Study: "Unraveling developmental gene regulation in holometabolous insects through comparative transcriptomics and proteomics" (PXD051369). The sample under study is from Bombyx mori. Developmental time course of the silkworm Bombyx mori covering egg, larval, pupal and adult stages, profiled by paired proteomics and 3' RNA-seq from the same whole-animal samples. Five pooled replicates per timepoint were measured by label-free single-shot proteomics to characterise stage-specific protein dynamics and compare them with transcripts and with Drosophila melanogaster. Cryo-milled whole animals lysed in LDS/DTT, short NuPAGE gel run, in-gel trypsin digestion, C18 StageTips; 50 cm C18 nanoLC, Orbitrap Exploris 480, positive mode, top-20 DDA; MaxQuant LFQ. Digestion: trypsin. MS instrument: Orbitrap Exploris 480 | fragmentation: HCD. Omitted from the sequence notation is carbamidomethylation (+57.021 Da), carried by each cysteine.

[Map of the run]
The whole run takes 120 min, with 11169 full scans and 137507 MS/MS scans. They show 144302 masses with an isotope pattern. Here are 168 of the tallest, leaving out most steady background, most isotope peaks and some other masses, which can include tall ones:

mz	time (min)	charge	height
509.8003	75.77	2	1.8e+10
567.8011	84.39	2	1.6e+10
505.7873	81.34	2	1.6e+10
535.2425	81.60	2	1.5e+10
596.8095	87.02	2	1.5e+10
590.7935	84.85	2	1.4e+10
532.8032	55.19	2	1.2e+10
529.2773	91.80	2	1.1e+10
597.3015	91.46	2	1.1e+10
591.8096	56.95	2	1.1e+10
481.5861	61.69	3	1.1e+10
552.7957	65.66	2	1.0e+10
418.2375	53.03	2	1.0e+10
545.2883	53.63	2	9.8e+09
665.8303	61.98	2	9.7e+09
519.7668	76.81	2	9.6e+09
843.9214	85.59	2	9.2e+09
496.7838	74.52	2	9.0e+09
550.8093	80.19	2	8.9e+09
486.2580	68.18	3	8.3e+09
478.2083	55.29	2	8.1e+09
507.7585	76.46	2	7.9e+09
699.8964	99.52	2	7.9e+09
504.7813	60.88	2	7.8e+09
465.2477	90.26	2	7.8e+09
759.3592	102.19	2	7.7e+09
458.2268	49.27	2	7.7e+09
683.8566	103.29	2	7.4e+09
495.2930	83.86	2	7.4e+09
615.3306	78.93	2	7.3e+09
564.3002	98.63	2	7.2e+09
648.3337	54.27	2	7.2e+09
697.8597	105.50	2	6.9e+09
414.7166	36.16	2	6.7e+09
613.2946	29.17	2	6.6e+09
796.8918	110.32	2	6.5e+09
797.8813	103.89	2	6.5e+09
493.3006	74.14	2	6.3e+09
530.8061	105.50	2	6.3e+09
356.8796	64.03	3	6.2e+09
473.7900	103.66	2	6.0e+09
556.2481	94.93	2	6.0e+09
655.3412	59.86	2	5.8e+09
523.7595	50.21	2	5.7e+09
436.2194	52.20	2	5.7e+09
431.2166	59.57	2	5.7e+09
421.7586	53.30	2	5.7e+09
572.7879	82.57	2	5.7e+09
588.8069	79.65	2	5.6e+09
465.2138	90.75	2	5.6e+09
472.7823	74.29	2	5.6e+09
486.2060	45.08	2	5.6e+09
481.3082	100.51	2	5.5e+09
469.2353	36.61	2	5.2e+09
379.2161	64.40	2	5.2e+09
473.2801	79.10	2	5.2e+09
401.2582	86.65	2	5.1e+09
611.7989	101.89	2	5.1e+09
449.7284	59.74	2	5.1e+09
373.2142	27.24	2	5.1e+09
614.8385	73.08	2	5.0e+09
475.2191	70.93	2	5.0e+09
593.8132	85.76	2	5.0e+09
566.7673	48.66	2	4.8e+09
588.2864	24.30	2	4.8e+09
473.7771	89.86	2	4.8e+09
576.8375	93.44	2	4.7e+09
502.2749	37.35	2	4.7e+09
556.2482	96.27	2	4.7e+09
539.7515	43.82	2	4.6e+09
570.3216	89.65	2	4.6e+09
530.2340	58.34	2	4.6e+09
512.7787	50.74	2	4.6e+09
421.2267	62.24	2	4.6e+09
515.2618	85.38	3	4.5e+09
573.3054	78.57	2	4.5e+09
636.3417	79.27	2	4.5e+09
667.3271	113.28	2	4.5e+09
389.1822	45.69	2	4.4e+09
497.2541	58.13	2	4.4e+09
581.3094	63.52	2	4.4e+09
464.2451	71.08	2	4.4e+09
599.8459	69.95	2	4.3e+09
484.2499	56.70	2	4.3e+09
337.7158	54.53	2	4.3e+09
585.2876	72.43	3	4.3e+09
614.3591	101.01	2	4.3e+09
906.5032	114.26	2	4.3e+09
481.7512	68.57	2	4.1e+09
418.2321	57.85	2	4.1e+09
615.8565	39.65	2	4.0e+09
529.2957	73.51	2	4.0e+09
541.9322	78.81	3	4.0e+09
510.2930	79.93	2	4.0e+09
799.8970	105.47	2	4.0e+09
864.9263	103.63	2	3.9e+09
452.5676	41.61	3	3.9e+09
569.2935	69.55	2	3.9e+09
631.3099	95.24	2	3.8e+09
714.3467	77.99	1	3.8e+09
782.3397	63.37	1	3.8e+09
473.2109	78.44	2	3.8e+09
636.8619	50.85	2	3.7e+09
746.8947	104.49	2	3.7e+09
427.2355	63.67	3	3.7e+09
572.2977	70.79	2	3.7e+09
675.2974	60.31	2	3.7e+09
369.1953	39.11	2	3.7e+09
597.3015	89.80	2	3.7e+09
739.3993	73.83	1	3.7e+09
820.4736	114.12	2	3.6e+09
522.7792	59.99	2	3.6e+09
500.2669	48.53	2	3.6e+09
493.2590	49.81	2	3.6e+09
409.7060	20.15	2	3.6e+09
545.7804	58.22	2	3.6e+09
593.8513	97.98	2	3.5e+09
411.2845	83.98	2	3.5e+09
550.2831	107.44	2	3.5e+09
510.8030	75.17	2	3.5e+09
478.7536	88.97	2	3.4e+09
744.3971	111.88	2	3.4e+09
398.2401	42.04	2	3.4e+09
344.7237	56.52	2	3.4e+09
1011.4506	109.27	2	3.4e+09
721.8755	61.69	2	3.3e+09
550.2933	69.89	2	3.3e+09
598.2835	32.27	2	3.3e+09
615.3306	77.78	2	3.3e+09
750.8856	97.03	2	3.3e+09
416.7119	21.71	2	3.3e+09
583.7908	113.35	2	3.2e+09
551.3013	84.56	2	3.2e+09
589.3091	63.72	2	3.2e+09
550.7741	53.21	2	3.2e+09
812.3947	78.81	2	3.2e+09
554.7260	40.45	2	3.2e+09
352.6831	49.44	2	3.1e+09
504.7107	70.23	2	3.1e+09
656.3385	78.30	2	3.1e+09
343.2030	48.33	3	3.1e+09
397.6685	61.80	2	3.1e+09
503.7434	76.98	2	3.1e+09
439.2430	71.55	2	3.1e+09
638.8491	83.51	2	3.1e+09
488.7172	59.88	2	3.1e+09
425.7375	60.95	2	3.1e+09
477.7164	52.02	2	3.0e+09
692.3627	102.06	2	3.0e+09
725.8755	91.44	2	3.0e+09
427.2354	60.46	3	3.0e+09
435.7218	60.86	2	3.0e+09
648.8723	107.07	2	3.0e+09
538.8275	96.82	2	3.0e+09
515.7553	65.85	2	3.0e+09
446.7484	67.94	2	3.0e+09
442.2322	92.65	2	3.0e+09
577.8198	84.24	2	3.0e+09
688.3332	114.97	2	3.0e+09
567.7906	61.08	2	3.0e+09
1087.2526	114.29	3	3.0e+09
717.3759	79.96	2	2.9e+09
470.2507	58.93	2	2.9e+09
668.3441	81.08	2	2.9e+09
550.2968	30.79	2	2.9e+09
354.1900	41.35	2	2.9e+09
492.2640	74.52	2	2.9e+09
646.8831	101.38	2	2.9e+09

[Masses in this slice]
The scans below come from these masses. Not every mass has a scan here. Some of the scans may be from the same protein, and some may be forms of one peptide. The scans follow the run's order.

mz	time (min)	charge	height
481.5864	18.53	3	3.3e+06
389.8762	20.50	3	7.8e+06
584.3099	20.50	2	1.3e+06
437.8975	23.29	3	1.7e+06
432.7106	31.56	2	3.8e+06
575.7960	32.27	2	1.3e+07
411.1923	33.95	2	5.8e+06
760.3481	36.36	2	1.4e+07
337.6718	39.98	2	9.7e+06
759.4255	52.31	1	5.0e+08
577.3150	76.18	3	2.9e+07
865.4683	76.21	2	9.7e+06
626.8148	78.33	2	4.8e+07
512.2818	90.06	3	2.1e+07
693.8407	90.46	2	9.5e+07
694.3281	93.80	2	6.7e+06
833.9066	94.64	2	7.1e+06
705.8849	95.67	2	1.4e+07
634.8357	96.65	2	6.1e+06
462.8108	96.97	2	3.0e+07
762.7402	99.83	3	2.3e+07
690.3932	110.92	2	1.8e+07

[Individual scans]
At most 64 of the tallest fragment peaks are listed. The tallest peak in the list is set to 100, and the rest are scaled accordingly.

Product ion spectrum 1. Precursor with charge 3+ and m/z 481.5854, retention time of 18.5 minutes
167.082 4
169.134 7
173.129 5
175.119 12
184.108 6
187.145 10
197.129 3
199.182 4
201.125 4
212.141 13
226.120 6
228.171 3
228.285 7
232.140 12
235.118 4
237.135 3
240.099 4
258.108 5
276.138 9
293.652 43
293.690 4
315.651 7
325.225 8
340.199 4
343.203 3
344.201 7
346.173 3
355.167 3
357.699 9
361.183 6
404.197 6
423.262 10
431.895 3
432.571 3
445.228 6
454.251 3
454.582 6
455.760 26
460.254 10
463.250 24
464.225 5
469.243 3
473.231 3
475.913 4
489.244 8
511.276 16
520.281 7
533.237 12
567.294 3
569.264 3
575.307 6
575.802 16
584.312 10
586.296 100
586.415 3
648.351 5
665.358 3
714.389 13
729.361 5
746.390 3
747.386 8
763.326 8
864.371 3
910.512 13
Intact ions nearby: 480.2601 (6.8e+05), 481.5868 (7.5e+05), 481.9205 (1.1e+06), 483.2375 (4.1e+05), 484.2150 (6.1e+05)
Leading candidate: M(+15.99)KQEPVKPQEGR (99%)
What each peak is: 175.12 is y1 | 232.14 is y2 | 361.18 is y3 | 489.24 is y4 | 586.30 is y5 | 293.65 is y5++ | 714.39 is y6 | 357.70 is y6++ | 910.51 is y8 | 455.76 is y8++ | 520.28 is y9++ | 584.31 is y10++ | 432.57 is y11+++ | 276.14 is b2 | 404.20 is b3 | 533.24 is b4 | 315.65 is b5++ | 729.36 is b6 | 569.26 is y5-NH3 | 511.28 is y9-H2O++ | 575.31 is y10-H2O++ | 575.80 is y10-NH3++ | 212.14 is b2-CH4SO | 340.20 is b3-CH4SO | 469.24 is b8-NH3++ | 460.25 is p-CH4SO+++ | 475.91 is p-NH3+++ | 169.13 is internal PV-CO | 197.13 is internal PV | 226.12 is internal PQ | 228.17 is internal VK | 240.10 is internal QE-H2O | 258.11 is internal QE | 325.23 is internal PVK

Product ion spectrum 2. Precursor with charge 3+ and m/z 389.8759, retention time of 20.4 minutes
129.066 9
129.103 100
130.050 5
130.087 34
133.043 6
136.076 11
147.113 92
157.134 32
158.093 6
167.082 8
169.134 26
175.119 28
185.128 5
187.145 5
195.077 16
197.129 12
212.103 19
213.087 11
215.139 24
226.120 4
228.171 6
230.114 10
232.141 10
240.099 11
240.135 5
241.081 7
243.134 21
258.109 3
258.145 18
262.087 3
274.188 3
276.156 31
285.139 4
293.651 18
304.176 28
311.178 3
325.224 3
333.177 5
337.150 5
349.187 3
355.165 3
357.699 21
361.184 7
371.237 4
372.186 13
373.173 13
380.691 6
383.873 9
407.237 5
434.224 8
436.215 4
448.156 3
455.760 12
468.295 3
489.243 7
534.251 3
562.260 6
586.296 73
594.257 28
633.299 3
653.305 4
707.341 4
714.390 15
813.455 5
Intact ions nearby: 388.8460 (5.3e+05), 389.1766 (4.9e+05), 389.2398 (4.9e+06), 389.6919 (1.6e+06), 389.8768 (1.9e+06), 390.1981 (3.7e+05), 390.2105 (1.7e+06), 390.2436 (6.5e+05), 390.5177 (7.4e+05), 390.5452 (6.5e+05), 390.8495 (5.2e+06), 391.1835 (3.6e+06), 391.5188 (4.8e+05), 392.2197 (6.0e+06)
Relative to scan 1, the neutral mass is about 275.13 Da lighter. Recurring here: scan 1's y2, y3, y4, y5, y5++, y6, y6++ and y8++. Moved by the same mass: scan 1's b4 to 258.11 (b2 here).
Leading candidate: QEPVKPQEGR (99%)
What each peak is: 175.12 is y1 | 232.14 is y2 | 361.18 is y3 | 489.24 is y4 | 586.30 is y5 | 293.65 is y5++ | 714.39 is y6 | 357.70 is y6++ | 813.46 is y7 | 407.24 is y7++ | 455.76 is y8++ | 304.18 is y8+++ | 258.11 is b2 | 355.17 is b3 | 158.09 is y1-NH3 | 285.14 is y5-NH3++ | 349.19 is y6-NH3++ | 240.10 is b2-H2O | 241.08 is b2-NH3 | 337.15 is b3-H2O | 230.11 is a2 | 383.87 is p-H2O+++ | 325.22 is internal PVK

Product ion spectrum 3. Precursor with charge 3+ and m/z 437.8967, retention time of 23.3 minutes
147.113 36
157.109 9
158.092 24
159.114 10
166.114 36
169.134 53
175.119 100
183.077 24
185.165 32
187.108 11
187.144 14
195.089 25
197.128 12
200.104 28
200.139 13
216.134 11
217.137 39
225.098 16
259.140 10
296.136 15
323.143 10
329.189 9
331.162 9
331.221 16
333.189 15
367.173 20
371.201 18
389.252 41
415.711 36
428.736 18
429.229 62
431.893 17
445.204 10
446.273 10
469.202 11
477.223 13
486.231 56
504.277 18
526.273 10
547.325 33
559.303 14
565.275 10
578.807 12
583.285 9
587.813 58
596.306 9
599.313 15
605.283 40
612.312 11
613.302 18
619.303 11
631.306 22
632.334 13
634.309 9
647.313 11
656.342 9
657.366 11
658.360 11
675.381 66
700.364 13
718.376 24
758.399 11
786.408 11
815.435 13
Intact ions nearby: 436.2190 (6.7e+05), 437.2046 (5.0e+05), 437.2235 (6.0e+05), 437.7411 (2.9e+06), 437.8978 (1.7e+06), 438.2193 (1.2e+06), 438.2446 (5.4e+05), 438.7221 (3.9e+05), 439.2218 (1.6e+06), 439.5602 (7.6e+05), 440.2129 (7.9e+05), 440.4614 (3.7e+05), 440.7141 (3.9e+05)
Leading candidate: HGTSVTVSPDRR (99%)
What each peak is: 175.12 is y1 | 331.22 is y2 | 166.11 is y2++ | 559.30 is y10++ | 587.81 is y11++ | 195.09 is b2 | 296.14 is b3 | 583.29 is b6 | 157.11 is y1-H2O | 158.09 is y1-NH3 | 526.27 is y4-NH3 | 613.30 is y5-NH3 | 578.81 is y11-H2O++ | 565.28 is b6-H2O | 431.89 is p-H2O+++ | 656.34 is p++

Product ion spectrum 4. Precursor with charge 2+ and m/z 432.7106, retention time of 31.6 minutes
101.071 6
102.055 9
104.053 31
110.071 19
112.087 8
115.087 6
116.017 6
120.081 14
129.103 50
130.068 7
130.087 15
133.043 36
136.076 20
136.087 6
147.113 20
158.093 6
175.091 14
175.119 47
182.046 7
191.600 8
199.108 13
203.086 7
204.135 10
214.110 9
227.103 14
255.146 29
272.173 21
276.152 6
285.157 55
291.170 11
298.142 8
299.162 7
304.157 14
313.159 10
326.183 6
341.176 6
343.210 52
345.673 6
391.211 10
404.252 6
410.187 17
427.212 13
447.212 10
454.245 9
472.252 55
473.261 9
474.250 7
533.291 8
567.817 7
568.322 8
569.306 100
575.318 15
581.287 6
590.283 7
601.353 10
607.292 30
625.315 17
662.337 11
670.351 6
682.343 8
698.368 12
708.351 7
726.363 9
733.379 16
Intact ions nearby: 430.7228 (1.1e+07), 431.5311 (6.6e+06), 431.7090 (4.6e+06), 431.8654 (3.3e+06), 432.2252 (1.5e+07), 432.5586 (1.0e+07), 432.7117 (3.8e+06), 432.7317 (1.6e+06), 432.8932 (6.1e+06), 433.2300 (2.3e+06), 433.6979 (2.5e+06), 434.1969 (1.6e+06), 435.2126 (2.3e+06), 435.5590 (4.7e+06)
Leading candidate: MAEELSGK (90%)
What each peak is: 147.11 is y1 | 204.14 is y2 | 291.17 is y3 | 404.25 is y4 | 533.29 is y5 | 662.34 is y6 | 733.38 is y7 | 203.09 is b2 | 129.10 is y1-H2O | 130.09 is y1-NH3 | 175.09 is a2 | 102.06 is Imm-E | 104.05 is Imm-M

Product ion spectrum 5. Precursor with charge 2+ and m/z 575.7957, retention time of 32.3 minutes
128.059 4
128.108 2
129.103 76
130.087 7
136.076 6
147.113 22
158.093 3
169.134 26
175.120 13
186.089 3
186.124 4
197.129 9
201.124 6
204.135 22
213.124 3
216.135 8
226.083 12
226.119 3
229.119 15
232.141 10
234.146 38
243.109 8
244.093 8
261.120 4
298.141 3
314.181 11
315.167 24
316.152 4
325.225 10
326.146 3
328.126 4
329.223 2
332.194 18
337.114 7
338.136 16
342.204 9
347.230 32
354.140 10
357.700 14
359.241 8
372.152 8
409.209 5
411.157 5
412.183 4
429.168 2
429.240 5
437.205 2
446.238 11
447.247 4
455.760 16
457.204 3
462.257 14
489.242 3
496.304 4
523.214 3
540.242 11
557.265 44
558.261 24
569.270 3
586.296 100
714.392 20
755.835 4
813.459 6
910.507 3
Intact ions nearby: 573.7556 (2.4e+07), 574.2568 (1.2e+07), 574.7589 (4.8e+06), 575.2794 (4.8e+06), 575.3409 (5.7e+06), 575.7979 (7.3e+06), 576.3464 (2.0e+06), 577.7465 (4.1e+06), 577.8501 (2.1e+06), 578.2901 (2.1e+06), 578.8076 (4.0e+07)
Against scan 2, this peptide measures about 17.03 Da lighter. The peaks in common include scan 2's y1, y2, y4, y5, y6, y6++, y7 and y8++. Moved by the same mass: that scan's b3 to 338.14.
Leading candidate: (-17.03)-QEPVKPQEGR (99%)
What each peak is: 175.12 is y1 | 232.14 is y2 | 489.24 is y4 | 586.30 is y5 | 714.39 is y6 | 357.70 is y6++ | 813.46 is y7 | 910.51 is y8 | 455.76 is y8++ | 338.14 is b3 | 437.21 is b4 | 158.09 is y1-NH3 | 569.27 is y5-NH3 | 447.25 is y8-NH3++ | 409.21 is a4 | 325.23 is internal PVK | 412.18 is internal PQEG

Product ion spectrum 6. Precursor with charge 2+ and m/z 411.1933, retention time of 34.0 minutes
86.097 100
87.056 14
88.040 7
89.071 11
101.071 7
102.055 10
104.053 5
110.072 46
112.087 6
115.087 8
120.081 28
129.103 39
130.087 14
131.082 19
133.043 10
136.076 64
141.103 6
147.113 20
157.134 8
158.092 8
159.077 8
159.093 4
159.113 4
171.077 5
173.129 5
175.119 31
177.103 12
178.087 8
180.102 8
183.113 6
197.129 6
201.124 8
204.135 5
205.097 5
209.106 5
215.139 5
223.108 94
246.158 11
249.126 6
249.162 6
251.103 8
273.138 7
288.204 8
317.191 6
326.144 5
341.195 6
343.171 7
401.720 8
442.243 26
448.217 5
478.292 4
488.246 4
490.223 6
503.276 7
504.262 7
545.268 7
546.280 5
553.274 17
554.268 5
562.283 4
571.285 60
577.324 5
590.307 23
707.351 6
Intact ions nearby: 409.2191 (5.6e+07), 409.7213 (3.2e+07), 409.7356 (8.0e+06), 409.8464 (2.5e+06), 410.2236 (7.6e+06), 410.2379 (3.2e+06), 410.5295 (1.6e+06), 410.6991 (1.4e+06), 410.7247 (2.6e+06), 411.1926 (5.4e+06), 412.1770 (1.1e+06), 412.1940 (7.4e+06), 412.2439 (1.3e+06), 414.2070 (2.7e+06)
Leading candidate: unidentified

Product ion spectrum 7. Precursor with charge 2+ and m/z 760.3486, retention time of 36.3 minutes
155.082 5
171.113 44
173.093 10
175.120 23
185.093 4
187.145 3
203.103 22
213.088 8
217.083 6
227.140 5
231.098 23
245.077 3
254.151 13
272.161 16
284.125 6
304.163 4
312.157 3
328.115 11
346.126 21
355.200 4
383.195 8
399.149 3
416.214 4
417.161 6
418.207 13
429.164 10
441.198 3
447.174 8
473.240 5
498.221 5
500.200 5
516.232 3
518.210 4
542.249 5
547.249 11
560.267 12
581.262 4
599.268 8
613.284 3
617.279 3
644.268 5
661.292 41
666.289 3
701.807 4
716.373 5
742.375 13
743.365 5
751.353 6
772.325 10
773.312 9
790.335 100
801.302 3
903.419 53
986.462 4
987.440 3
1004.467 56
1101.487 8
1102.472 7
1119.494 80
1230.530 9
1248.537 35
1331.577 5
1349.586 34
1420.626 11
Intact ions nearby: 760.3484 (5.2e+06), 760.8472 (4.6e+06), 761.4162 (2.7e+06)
Leading candidate: VATEDTIENENER (99%)
What each peak is: 175.12 is y1 | 304.16 is y2 | 418.21 is y3 | 547.25 is y4 | 661.29 is y5 | 790.34 is y6 | 903.42 is y7 | 1004.47 is y8 | 1119.49 is y9 | 1248.54 is y10 | 1349.59 is y11 | 1420.63 is y12 | 171.11 is b2 | 272.16 is b3 | 516.23 is b5 | 617.28 is b6 | 644.27 is y5-NH3 | 772.33 is y6-H2O | 773.31 is y6-NH3 | 986.46 is y8-H2O | 987.44 is y8-NH3 | 1101.49 is y9-H2O | 1230.53 is y10-H2O | 1331.58 is y11-H2O | 666.29 is y11-H2O++ | 701.81 is y12-H2O++ | 254.15 is b3-H2O | 383.20 is b4-H2O | 498.22 is b5-H2O | 599.27 is b6-H2O | 155.08 is internal AT-H2O | 173.09 is internal AT | 203.10 is internal TE-CO | 213.09 is internal TE-H2O | 217.08 is internal DT | 231.10 is internal TE | 245.08 is internal ED | 328.12 is internal TED-H2O | 346.13 is internal TED | 417.16 is internal ATED | 447.17 is internal TEDT

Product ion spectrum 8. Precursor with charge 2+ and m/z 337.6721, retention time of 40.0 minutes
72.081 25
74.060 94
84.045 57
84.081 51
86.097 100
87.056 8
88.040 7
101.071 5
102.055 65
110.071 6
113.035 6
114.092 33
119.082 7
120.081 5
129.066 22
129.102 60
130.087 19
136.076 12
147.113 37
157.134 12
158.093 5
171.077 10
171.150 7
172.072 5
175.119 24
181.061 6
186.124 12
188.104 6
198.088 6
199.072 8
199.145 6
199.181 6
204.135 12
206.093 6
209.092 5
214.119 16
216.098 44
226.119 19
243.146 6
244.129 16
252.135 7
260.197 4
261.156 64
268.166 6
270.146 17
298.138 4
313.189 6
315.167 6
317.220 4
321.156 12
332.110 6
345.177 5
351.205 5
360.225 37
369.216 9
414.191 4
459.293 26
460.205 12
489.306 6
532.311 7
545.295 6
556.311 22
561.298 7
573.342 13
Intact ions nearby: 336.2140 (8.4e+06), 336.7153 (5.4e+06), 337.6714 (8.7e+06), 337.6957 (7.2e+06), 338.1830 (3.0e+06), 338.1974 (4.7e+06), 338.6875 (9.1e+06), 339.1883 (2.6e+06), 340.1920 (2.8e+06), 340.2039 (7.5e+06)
Leading candidate: no confident match

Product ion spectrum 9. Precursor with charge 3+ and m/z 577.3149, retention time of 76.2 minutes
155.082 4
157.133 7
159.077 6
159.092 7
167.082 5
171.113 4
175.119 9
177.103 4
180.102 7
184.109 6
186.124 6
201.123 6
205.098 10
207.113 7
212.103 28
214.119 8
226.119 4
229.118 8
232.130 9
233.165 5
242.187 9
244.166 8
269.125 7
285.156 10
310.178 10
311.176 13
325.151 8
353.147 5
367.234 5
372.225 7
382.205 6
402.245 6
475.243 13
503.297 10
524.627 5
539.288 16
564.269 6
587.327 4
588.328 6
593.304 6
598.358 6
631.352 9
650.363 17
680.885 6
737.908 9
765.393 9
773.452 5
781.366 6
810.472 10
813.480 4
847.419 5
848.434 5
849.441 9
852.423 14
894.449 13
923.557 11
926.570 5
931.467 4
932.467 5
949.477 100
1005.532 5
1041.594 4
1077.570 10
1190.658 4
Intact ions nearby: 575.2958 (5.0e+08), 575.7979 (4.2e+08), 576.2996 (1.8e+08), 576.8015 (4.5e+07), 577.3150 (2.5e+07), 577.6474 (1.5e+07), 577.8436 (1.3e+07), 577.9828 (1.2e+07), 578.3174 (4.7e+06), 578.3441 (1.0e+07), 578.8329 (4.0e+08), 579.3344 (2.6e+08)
Leading candidate: TGPNVALKPSDFTINR (99%)
What each peak is: 175.12 is y1 | 402.25 is y3 | 503.30 is y4 | 650.36 is y5 | 765.39 is y6 | 852.42 is y7 | 949.48 is y8 | 475.24 is y8++ | 1077.57 is y9 | 539.29 is y9++ | 1190.66 is y10 | 631.35 is y11++ | 680.89 is y12++ | 737.91 is y13++ | 524.63 is y14+++ | 159.08 is b2 | 931.47 is y8-H2O | 353.15 is b4-NH3 | 155.08 is internal GP | 171.11 is internal VA | 184.11 is internal PN-CO | 186.12 is internal NV-CO | 212.10 is internal PN | 214.12 is internal NV | 242.19 is internal LK | 269.13 is internal GPN | 285.16 is internal NVA | 932.47 is y8-H2O iso1

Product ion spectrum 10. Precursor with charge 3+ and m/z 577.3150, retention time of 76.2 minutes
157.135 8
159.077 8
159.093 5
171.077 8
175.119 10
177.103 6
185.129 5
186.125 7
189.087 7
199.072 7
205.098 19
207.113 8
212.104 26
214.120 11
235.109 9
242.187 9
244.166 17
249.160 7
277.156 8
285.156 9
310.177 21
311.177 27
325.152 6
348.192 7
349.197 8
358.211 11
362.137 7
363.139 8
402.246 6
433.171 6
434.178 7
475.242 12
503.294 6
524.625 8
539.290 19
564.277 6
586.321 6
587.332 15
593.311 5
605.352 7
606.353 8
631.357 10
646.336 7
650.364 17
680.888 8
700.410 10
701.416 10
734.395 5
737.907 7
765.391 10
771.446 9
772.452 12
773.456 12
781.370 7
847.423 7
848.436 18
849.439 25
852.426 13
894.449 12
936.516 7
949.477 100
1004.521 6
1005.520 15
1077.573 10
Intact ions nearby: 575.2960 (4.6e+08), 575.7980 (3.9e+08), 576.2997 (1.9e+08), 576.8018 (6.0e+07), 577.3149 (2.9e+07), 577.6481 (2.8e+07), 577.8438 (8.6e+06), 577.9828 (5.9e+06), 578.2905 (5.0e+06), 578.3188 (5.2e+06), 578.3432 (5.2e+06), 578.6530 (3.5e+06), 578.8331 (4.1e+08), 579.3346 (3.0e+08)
Same precursor as scan 9 and at about the same time. Shared peaks include scan 9's y8, y8++, y9, y9++, y11++, y12++, y13++ and y14+++.
Leading candidate: TGPNVALKPSDFTINR (99%)
What each peak is: 175.12 is y1 | 402.25 is y3 | 503.29 is y4 | 650.36 is y5 | 765.39 is y6 | 852.43 is y7 | 949.48 is y8 | 475.24 is y8++ | 1077.57 is y9 | 539.29 is y9++ | 631.36 is y11++ | 680.89 is y12++ | 737.91 is y13++ | 524.63 is y14+++ | 159.08 is b2 | 285.16 is internal NVA

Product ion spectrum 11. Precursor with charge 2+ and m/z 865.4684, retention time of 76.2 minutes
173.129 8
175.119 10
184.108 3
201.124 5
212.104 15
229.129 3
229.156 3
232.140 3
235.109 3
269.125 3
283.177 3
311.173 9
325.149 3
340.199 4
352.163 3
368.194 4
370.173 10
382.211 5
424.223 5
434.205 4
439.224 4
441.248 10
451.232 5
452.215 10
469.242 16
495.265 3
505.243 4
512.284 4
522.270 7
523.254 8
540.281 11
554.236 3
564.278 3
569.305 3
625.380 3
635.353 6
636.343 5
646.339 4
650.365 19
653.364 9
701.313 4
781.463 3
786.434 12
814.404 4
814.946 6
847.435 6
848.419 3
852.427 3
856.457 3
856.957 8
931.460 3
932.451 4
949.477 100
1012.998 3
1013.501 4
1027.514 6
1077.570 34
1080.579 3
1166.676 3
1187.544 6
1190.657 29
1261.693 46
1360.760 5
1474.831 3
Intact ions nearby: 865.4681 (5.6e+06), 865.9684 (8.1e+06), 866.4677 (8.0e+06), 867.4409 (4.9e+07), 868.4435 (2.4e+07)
Same neutral mass as scan 9, in a different charge state and at about the same time. Shared peaks include scan 9's y1, y5, y7, y8, y9 and y10.
Leading candidate: TGPNVALKPSDFTINR (99%)
What each peak is: 175.12 is y1 | 650.37 is y5 | 852.43 is y7 | 949.48 is y8 | 1077.57 is y9 | 1190.66 is y10 | 1261.69 is y11 | 1360.76 is y12 | 786.43 is y14++ | 814.95 is y15++ | 370.17 is b4 | 469.24 is b5 | 540.28 is b6 | 653.36 is b7 | 781.46 is b8 | 1080.58 is b11 | 931.46 is y8-H2O | 932.45 is y8-NH3 | 352.16 is b4-H2O | 451.23 is b5-H2O | 452.22 is b5-NH3 | 522.27 is b6-H2O | 523.25 is b6-NH3 | 635.35 is b7-H2O | 636.34 is b7-NH3 | 441.25 is a5 | 512.28 is a6 | 856.46 is p-H2O++ | 856.96 is p-NH3++ | 184.11 is internal PN-CO | 212.10 is internal PN | 269.13 is internal GPN | 311.17 is internal PNV | 368.19 is internal GPNV | 382.21 is internal PNVA
Probable second peptide in the scan: TVTNQCGGVLFDYEK (2+), giving 201.12 is b2 | 701.31 is y5 | 814.40 is y6 | 1027.51 is y9 | 1187.54 is y10

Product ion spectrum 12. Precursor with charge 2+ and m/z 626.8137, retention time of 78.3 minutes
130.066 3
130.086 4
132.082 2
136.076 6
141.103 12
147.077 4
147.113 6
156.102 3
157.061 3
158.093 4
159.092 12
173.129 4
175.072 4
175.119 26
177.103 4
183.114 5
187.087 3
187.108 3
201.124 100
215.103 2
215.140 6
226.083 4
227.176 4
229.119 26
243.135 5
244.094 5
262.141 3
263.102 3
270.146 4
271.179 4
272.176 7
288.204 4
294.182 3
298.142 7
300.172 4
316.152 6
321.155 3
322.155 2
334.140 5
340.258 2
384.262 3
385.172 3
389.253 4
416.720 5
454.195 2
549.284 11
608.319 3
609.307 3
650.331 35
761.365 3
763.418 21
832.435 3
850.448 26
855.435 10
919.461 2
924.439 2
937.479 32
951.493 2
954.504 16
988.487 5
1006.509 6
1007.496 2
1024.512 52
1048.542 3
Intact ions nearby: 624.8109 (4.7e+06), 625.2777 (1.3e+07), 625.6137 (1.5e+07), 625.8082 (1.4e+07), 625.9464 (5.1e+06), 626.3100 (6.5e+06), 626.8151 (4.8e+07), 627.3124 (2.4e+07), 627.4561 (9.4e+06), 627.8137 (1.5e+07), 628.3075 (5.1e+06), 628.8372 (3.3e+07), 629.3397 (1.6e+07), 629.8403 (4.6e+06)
Leading candidate: DLSSSLTCTLR (99%)
What each peak is: 175.12 is y1 | 288.20 is y2 | 389.25 is y3 | 549.28 is y4 | 650.33 is y5 | 763.42 is y6 | 850.45 is y7 | 937.48 is y8 | 1024.51 is y9 | 229.12 is b2 | 316.15 is b3 | 158.09 is y1-NH3 | 271.18 is y2-NH3 | 832.44 is y7-H2O | 416.72 is y7-H2O++ | 919.46 is y8-H2O | 1006.51 is y9-H2O | 298.14 is b3-H2O | 385.17 is b4-H2O | 201.12 is a2 | 147.08 is internal SS-CO | 157.06 is internal SS-H2O | 175.07 is internal SS | 215.14 is internal LT

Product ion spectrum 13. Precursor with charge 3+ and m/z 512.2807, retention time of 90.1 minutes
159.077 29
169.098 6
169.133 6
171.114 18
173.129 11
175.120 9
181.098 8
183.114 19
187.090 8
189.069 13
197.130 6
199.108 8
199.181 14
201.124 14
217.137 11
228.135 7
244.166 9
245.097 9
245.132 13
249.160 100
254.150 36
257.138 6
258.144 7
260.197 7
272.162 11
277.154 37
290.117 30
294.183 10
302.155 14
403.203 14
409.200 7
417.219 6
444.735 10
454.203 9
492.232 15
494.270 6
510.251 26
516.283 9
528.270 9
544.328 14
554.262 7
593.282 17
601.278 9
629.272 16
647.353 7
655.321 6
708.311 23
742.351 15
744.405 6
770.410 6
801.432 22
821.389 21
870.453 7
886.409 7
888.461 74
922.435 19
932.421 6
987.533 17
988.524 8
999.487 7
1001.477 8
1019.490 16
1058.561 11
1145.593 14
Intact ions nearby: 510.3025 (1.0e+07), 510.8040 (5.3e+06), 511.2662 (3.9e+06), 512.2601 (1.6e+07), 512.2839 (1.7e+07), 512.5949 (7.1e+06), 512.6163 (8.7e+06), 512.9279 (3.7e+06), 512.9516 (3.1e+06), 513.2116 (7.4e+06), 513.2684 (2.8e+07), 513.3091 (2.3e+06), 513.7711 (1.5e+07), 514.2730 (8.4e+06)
Leading candidate: LYLSAVSGAEHFLK (99%)
What each peak is: 260.20 is y2 | 544.33 is y4 | 744.41 is y6 | 801.43 is y7 | 888.46 is y8 | 444.74 is y8++ | 987.53 is y9 | 494.27 is y9++ | 1058.56 is y10 | 1145.59 is y11 | 277.15 is b2 | 870.45 is y8-H2O | 249.16 is a2 | 254.15 is internal LSA-H2O | 258.14 is internal SAV | 272.16 is internal LSA

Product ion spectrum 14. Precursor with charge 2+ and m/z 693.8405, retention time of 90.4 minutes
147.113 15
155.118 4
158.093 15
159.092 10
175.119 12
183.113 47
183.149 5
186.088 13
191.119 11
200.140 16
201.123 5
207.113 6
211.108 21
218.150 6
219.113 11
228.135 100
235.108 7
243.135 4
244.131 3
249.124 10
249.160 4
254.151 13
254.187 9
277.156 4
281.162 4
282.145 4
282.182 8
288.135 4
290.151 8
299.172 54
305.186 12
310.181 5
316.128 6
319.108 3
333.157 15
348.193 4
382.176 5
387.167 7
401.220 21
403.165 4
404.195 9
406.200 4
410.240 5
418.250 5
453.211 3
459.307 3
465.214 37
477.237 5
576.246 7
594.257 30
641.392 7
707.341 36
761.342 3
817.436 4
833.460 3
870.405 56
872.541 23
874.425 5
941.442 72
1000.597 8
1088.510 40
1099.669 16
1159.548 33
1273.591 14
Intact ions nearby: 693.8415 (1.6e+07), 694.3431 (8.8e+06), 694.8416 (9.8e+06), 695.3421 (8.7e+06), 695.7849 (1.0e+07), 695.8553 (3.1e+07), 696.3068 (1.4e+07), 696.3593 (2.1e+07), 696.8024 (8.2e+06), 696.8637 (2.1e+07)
Leading candidate: INAFAYLECSAK (99%)
What each peak is: 147.11 is y1 | 218.15 is y2 | 305.19 is y3 | 465.21 is y4 | 594.26 is y5 | 707.34 is y6 | 870.41 is y7 | 941.44 is y8 | 1088.51 is y9 | 1159.55 is y10 | 1273.59 is y11 | 228.14 is b2 | 299.17 is b3 | 201.12 is y2-NH3 | 576.25 is y5-H2O | 211.11 is b2-NH3 | 281.16 is b3-H2O | 282.15 is b3-NH3 | 200.14 is a2 | 158.09 is internal NA-CO | 186.09 is internal NA | 191.12 is internal AF-CO | 207.11 is internal AY-CO | 219.11 is internal AF | 235.11 is internal AY | 243.14 is internal LE | 249.16 is internal YL-CO | 277.16 is internal YL | 290.15 is internal AFA | 319.11 is internal CSA | 333.16 is internal NAF | 348.19 is internal AYL | 382.18 is internal FAY | 403.17 is internal LEC | 404.20 is internal NAFA | 406.20 is internal YLE | 477.24 is internal AYLE

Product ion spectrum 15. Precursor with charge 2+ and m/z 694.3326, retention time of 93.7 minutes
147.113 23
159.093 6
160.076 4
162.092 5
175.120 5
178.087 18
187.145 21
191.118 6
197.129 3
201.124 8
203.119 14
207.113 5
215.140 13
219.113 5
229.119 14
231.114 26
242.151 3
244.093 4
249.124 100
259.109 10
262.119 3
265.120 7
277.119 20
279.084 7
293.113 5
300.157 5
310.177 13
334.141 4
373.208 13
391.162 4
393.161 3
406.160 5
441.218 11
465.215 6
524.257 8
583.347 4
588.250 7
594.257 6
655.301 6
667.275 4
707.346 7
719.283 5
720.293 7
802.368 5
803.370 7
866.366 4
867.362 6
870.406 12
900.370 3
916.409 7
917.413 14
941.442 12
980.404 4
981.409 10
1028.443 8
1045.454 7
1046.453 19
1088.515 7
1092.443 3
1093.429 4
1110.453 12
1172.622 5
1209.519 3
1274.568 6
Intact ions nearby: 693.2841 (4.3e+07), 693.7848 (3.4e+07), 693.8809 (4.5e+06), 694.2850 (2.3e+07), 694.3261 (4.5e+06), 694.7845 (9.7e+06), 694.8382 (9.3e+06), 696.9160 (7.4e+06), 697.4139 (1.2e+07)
Compared with scan 14, the neutral mass is about 0.98 Da heavier. Recurring here: that scan's y1, y4, y5, y6, y7, y8 and y9. Moved by the same mass: scan 14's b2 to 229.12, b3 to 300.16, y11 to 1274.57.
Leading candidate: IN(+0.98)AFAYLECSAK (99%)
What each peak is: 147.11 is y1 | 465.22 is y4 | 594.26 is y5 | 707.35 is y6 | 870.41 is y7 | 941.44 is y8 | 1088.52 is y9 | 1274.57 is y11 | 229.12 is b2 | 300.16 is b3 | 201.12 is a2

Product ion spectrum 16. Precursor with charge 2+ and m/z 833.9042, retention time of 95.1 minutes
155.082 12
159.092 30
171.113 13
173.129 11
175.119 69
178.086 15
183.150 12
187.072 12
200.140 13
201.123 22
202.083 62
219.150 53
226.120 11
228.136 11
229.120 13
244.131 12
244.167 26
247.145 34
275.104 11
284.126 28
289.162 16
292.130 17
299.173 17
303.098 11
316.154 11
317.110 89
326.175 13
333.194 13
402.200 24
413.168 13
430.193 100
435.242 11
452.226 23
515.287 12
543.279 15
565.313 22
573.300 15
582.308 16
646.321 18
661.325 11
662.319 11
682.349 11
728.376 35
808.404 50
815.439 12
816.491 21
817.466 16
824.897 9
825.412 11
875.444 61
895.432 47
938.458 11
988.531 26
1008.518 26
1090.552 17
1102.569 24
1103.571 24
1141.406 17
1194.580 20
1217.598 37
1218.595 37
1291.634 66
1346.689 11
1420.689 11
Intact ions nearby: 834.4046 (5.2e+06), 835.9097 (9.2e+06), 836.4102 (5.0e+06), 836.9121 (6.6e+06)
Leading candidate: FVEPGELSPEFPYR (90%)
What each peak is: 175.12 is y1 | 435.24 is y3 | 582.31 is y4 | 808.40 is y6 | 895.43 is y7 | 1008.52 is y8 | 1194.58 is y10 | 1291.63 is y11 | 646.32 is y11++ | 1420.69 is y12 | 247.15 is b2 | 938.46 is b9-H2O | 219.15 is a2 | 824.90 is p-H2O++ | 284.13 is internal EPG | 326.18 is internal VEP | 413.17 is internal EPGE

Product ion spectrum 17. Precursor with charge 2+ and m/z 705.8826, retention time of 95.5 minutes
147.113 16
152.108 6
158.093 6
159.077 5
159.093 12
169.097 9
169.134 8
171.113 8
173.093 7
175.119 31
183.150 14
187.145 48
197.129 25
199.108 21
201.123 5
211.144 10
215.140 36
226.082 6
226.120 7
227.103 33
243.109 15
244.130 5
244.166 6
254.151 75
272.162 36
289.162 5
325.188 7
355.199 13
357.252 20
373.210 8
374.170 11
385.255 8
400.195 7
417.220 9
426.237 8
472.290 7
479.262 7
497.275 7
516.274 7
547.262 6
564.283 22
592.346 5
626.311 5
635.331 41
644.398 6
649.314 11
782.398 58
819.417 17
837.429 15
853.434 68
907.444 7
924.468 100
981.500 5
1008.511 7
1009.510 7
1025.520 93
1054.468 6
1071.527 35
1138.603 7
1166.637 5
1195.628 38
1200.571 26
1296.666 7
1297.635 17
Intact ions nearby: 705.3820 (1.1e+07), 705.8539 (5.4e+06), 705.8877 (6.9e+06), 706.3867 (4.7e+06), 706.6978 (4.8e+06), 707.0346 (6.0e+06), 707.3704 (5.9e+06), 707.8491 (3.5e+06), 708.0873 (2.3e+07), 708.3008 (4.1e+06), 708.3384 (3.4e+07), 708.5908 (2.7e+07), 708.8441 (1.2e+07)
Leading candidate: LTGLTAAFAFQNR picked at isotope +1 (99%)
What each peak is: 175.12 is y1 | 289.16 is y2 | 417.22 is y3 | 564.28 is y4 | 635.33 is y5 | 782.40 is y6 | 853.43 is y7 | 924.47 is y8 | 1025.52 is y9 | 1138.60 is y10 | 1195.63 is y11 | 1296.67 is y12 | 215.14 is b2 | 272.16 is b3 | 158.09 is y1-NH3 | 400.20 is y3-NH3 | 547.26 is y4-NH3 | 907.44 is y8-NH3 | 197.13 is b2-H2O | 254.15 is b3-H2O | 187.15 is a2 | 244.17 is a3 | 159.08 is internal TG | 171.11 is internal GL | 173.09 is internal TA | 226.12 is internal TAA-H2O | 243.11 is internal QN | 244.13 is internal TAA | 373.21 is internal TGLT

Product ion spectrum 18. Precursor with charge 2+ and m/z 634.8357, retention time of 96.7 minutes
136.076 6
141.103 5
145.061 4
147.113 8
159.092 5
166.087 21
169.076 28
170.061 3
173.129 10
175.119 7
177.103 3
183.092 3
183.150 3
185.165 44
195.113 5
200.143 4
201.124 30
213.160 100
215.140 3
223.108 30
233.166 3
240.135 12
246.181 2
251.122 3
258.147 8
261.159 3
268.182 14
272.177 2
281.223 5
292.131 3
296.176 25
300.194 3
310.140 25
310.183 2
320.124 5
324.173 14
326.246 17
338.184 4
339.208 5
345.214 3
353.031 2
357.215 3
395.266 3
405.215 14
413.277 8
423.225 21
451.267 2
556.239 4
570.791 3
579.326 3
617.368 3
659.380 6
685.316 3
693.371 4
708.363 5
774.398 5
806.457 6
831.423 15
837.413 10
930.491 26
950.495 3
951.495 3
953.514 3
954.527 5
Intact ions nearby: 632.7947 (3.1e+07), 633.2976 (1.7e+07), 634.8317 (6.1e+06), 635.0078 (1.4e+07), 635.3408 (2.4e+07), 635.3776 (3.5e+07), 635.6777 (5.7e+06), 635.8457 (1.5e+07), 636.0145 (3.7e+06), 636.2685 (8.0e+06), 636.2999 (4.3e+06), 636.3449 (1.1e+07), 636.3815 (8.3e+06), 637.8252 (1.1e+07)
Leading candidate: no confident match

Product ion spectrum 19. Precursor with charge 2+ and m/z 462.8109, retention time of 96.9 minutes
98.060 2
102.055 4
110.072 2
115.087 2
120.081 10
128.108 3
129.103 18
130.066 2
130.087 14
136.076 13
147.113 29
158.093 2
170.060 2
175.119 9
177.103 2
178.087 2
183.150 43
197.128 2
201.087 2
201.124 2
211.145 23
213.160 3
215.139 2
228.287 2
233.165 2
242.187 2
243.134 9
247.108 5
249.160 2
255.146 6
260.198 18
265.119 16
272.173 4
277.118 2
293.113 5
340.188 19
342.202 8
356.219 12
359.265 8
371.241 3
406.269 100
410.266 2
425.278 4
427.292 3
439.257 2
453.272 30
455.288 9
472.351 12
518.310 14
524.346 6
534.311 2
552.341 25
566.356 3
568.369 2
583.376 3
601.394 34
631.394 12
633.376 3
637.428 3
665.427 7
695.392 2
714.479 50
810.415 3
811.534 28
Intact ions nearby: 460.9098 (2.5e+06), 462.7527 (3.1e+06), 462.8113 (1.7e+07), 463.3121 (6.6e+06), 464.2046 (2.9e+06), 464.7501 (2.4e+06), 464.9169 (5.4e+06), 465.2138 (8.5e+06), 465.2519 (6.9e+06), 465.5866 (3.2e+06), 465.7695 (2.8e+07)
Leading candidate: LPLELVIK (99%)
What each peak is: 147.11 is y1 | 260.20 is y2 | 359.27 is y3 | 472.35 is y4 | 601.39 is y5 | 714.48 is y6 | 811.53 is y7 | 406.27 is y7++ | 211.15 is b2 | 453.27 is b4 | 566.36 is b5 | 665.43 is b6 | 129.10 is y1-H2O | 130.09 is y1-NH3 | 242.19 is y2-H2O | 183.15 is a2 | 425.28 is a4 | 637.43 is a6 | 213.16 is internal LV | 215.14 is internal LE-CO | 243.13 is internal LE | 340.19 is internal PLE | 342.20 is internal ELV | 356.22 is internal LEL | 455.29 is internal LELV | 552.34 is internal PLELV | 102.06 is Imm-E

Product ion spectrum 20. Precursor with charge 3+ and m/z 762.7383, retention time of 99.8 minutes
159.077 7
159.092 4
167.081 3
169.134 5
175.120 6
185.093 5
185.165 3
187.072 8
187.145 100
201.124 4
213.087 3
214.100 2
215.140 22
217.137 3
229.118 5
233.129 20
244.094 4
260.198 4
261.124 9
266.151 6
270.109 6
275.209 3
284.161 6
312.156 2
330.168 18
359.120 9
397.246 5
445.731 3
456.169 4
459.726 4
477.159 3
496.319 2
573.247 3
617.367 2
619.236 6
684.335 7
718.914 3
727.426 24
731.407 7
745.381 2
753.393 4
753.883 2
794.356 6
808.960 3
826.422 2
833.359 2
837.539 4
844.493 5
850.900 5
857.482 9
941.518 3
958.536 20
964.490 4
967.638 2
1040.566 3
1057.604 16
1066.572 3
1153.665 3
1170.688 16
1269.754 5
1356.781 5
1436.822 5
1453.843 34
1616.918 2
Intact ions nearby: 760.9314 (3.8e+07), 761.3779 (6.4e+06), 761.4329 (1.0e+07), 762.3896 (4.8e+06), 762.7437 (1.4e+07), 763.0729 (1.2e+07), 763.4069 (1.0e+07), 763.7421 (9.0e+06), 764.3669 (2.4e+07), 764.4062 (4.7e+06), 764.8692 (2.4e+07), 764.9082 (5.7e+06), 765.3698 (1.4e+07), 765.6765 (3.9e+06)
Leading candidate: TLDAGDPYPSVLVNLNNDLKK (99%)
What each peak is: 275.21 is y2 | 617.37 is y5 | 731.41 is y6 | 844.49 is y7 | 958.54 is y8 | 1057.60 is y9 | 1170.69 is y10 | 1269.75 is y11 | 1356.78 is y12 | 1453.84 is y13 | 727.43 is y13++ | 1616.92 is y14 | 808.96 is y14++ | 857.48 is y15++ | 215.14 is b2 | 330.17 is b3 | 1153.67 is y10-NH3 | 1436.82 is y13-NH3 | 718.91 is y13-NH3++ | 312.16 is b3-H2O | 187.15 is a2 | 159.08 is internal DA-CO | 167.08 is internal PS-H2O | 185.09 is internal PS | 187.07 is internal DA | 201.12 is internal LD-CO | 213.09 is internal DP | 229.12 is internal LD | 233.13 is internal PY-CO | 244.09 is internal DAG | 261.12 is internal PY | 266.15 is internal PSV-H2O | 270.11 is internal GDP | 284.16 is internal PSV | 359.12 is internal DAGD | 397.25 is internal PSVL

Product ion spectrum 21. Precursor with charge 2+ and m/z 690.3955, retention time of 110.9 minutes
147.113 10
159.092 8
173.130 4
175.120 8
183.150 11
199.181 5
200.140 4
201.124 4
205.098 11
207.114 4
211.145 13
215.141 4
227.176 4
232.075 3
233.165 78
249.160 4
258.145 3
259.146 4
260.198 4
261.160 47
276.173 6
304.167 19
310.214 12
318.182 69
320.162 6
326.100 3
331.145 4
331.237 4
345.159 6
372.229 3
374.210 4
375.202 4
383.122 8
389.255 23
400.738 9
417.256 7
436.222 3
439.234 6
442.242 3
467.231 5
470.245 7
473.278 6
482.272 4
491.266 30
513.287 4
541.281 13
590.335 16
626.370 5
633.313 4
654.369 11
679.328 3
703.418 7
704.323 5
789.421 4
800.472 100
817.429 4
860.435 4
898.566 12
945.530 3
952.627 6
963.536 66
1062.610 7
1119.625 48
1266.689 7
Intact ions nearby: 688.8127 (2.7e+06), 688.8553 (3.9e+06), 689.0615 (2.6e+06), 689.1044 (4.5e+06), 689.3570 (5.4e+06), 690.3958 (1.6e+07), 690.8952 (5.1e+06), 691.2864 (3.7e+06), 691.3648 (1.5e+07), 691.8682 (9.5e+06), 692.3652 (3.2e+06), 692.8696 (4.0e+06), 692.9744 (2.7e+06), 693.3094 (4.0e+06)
Leading candidate: IFGVYPLVCALK (99%)
What each peak is: 147.11 is y1 | 260.20 is y2 | 331.24 is y3 | 491.27 is y4 | 590.34 is y5 | 703.42 is y6 | 800.47 is y7 | 400.74 is y7++ | 963.54 is y8 | 482.27 is y8++ | 1062.61 is y9 | 1119.63 is y10 | 1266.69 is y11 | 261.16 is b2 | 318.18 is b3 | 233.17 is a2 | 183.15 is internal PL-CO | 205.10 is internal FG | 211.15 is internal PL | 232.08 is internal CA | 304.17 is internal FGV | 310.21 is internal PLV | 320.16 is internal GVY | 331.15 is internal VCA | 345.16 is internal CAL | 374.21 is internal YPL | 467.23 is internal FGVY | 470.25 is internal PLVC | 473.28 is internal VYPL | 541.28 is internal PLVCA | 654.37 is internal PLVCAL

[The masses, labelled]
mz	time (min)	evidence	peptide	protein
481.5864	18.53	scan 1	M(+15.99)KQEPVKPQEGR	Ras-like GTP-binding protein Rho1 (A0A8R2AQ94)
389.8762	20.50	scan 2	QEPVKPQEGR	Ras-like GTP-binding protein Rho1 (A0A8R2AQ94)
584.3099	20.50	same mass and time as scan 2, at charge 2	QEPVKPQEGR	Ras-like GTP-binding protein Rho1 (A0A8R2AQ94)
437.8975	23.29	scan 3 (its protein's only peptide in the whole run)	HGTSVTVSPDRR	Rab3 GTPase-activating protein regulatory subunit (A0A8R1WGM5) (rests on one peptide)
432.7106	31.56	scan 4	MAEELSGK	BET1 homolog (Q1HQ33)
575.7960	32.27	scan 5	(-17.03)-QEPVKPQEGR	Ras-like GTP-binding protein Rho1 (A0A8R2AQ94)
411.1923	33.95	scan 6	no label	-
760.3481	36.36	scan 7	VATEDTIENENER	BET1 homolog (Q1HQ33)
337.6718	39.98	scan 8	no label	-
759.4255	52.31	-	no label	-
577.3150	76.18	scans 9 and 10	TGPNVALKPSDFTINR	Uncharacterized protein (A0A8R2AN70)
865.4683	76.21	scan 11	TGPNVALKPSDFTINR	Uncharacterized protein (A0A8R2AN70)
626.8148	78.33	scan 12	DLSSSLTCTLR	Uncharacterized protein (A0A8R1WJ24)
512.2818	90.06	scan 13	LYLSAVSGAEHFLK	Uncharacterized protein (A0A8R2AN70)
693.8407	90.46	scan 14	INAFAYLECSAK	Ras-like GTP-binding protein Rho1 (A0A8R2AQ94)
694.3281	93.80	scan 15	IN(+0.98)AFAYLECSAK	Ras-like GTP-binding protein Rho1 (A0A8R2AQ94)
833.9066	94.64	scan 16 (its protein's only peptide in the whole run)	FVEPGELSPEFPYR	histone acetyltransferase (A0A8R2M0J0) (rests on one peptide)
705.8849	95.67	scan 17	LTGLTAAFAFQNR picked at isotope +1	Uncharacterized protein (A0A8R2AN70)
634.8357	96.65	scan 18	no label	-
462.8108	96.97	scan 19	LPLELVIK	Uncharacterized protein (A0A8R2AN70)
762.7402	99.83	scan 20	TLDAGDPYPSVLVNLNNDLKK	Uncharacterized protein (A0A8R1WJ24)
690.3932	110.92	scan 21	IFGVYPLVCALK	Uncharacterized protein (A0A8R2AN70)

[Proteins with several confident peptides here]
- Scans 1, 2, 5, 14 and 15: 3 peptides of Ras-like GTP-binding protein Rho1 (A0A8R2AQ94). These scans cover residues 146-157 and 163-174 of its 204 residues.
- Scans 4 and 7: 2 peptides of BET1 homolog (732930, Q1HQ33). These scans cover residues 16-36 of its 112 residues.
- Scans 9, 10, 11, 13, 17, 19 and 21: 5 peptides of Uncharacterized protein (A0A8R2AN70). These scans cover residues 80-108, 136-161 and 168-175 of its 230 residues.
- Scans 12 and 20: 2 peptides of Uncharacterized protein (A0A8R1WJ24). These scans cover residues 36-67 of its 139 residues.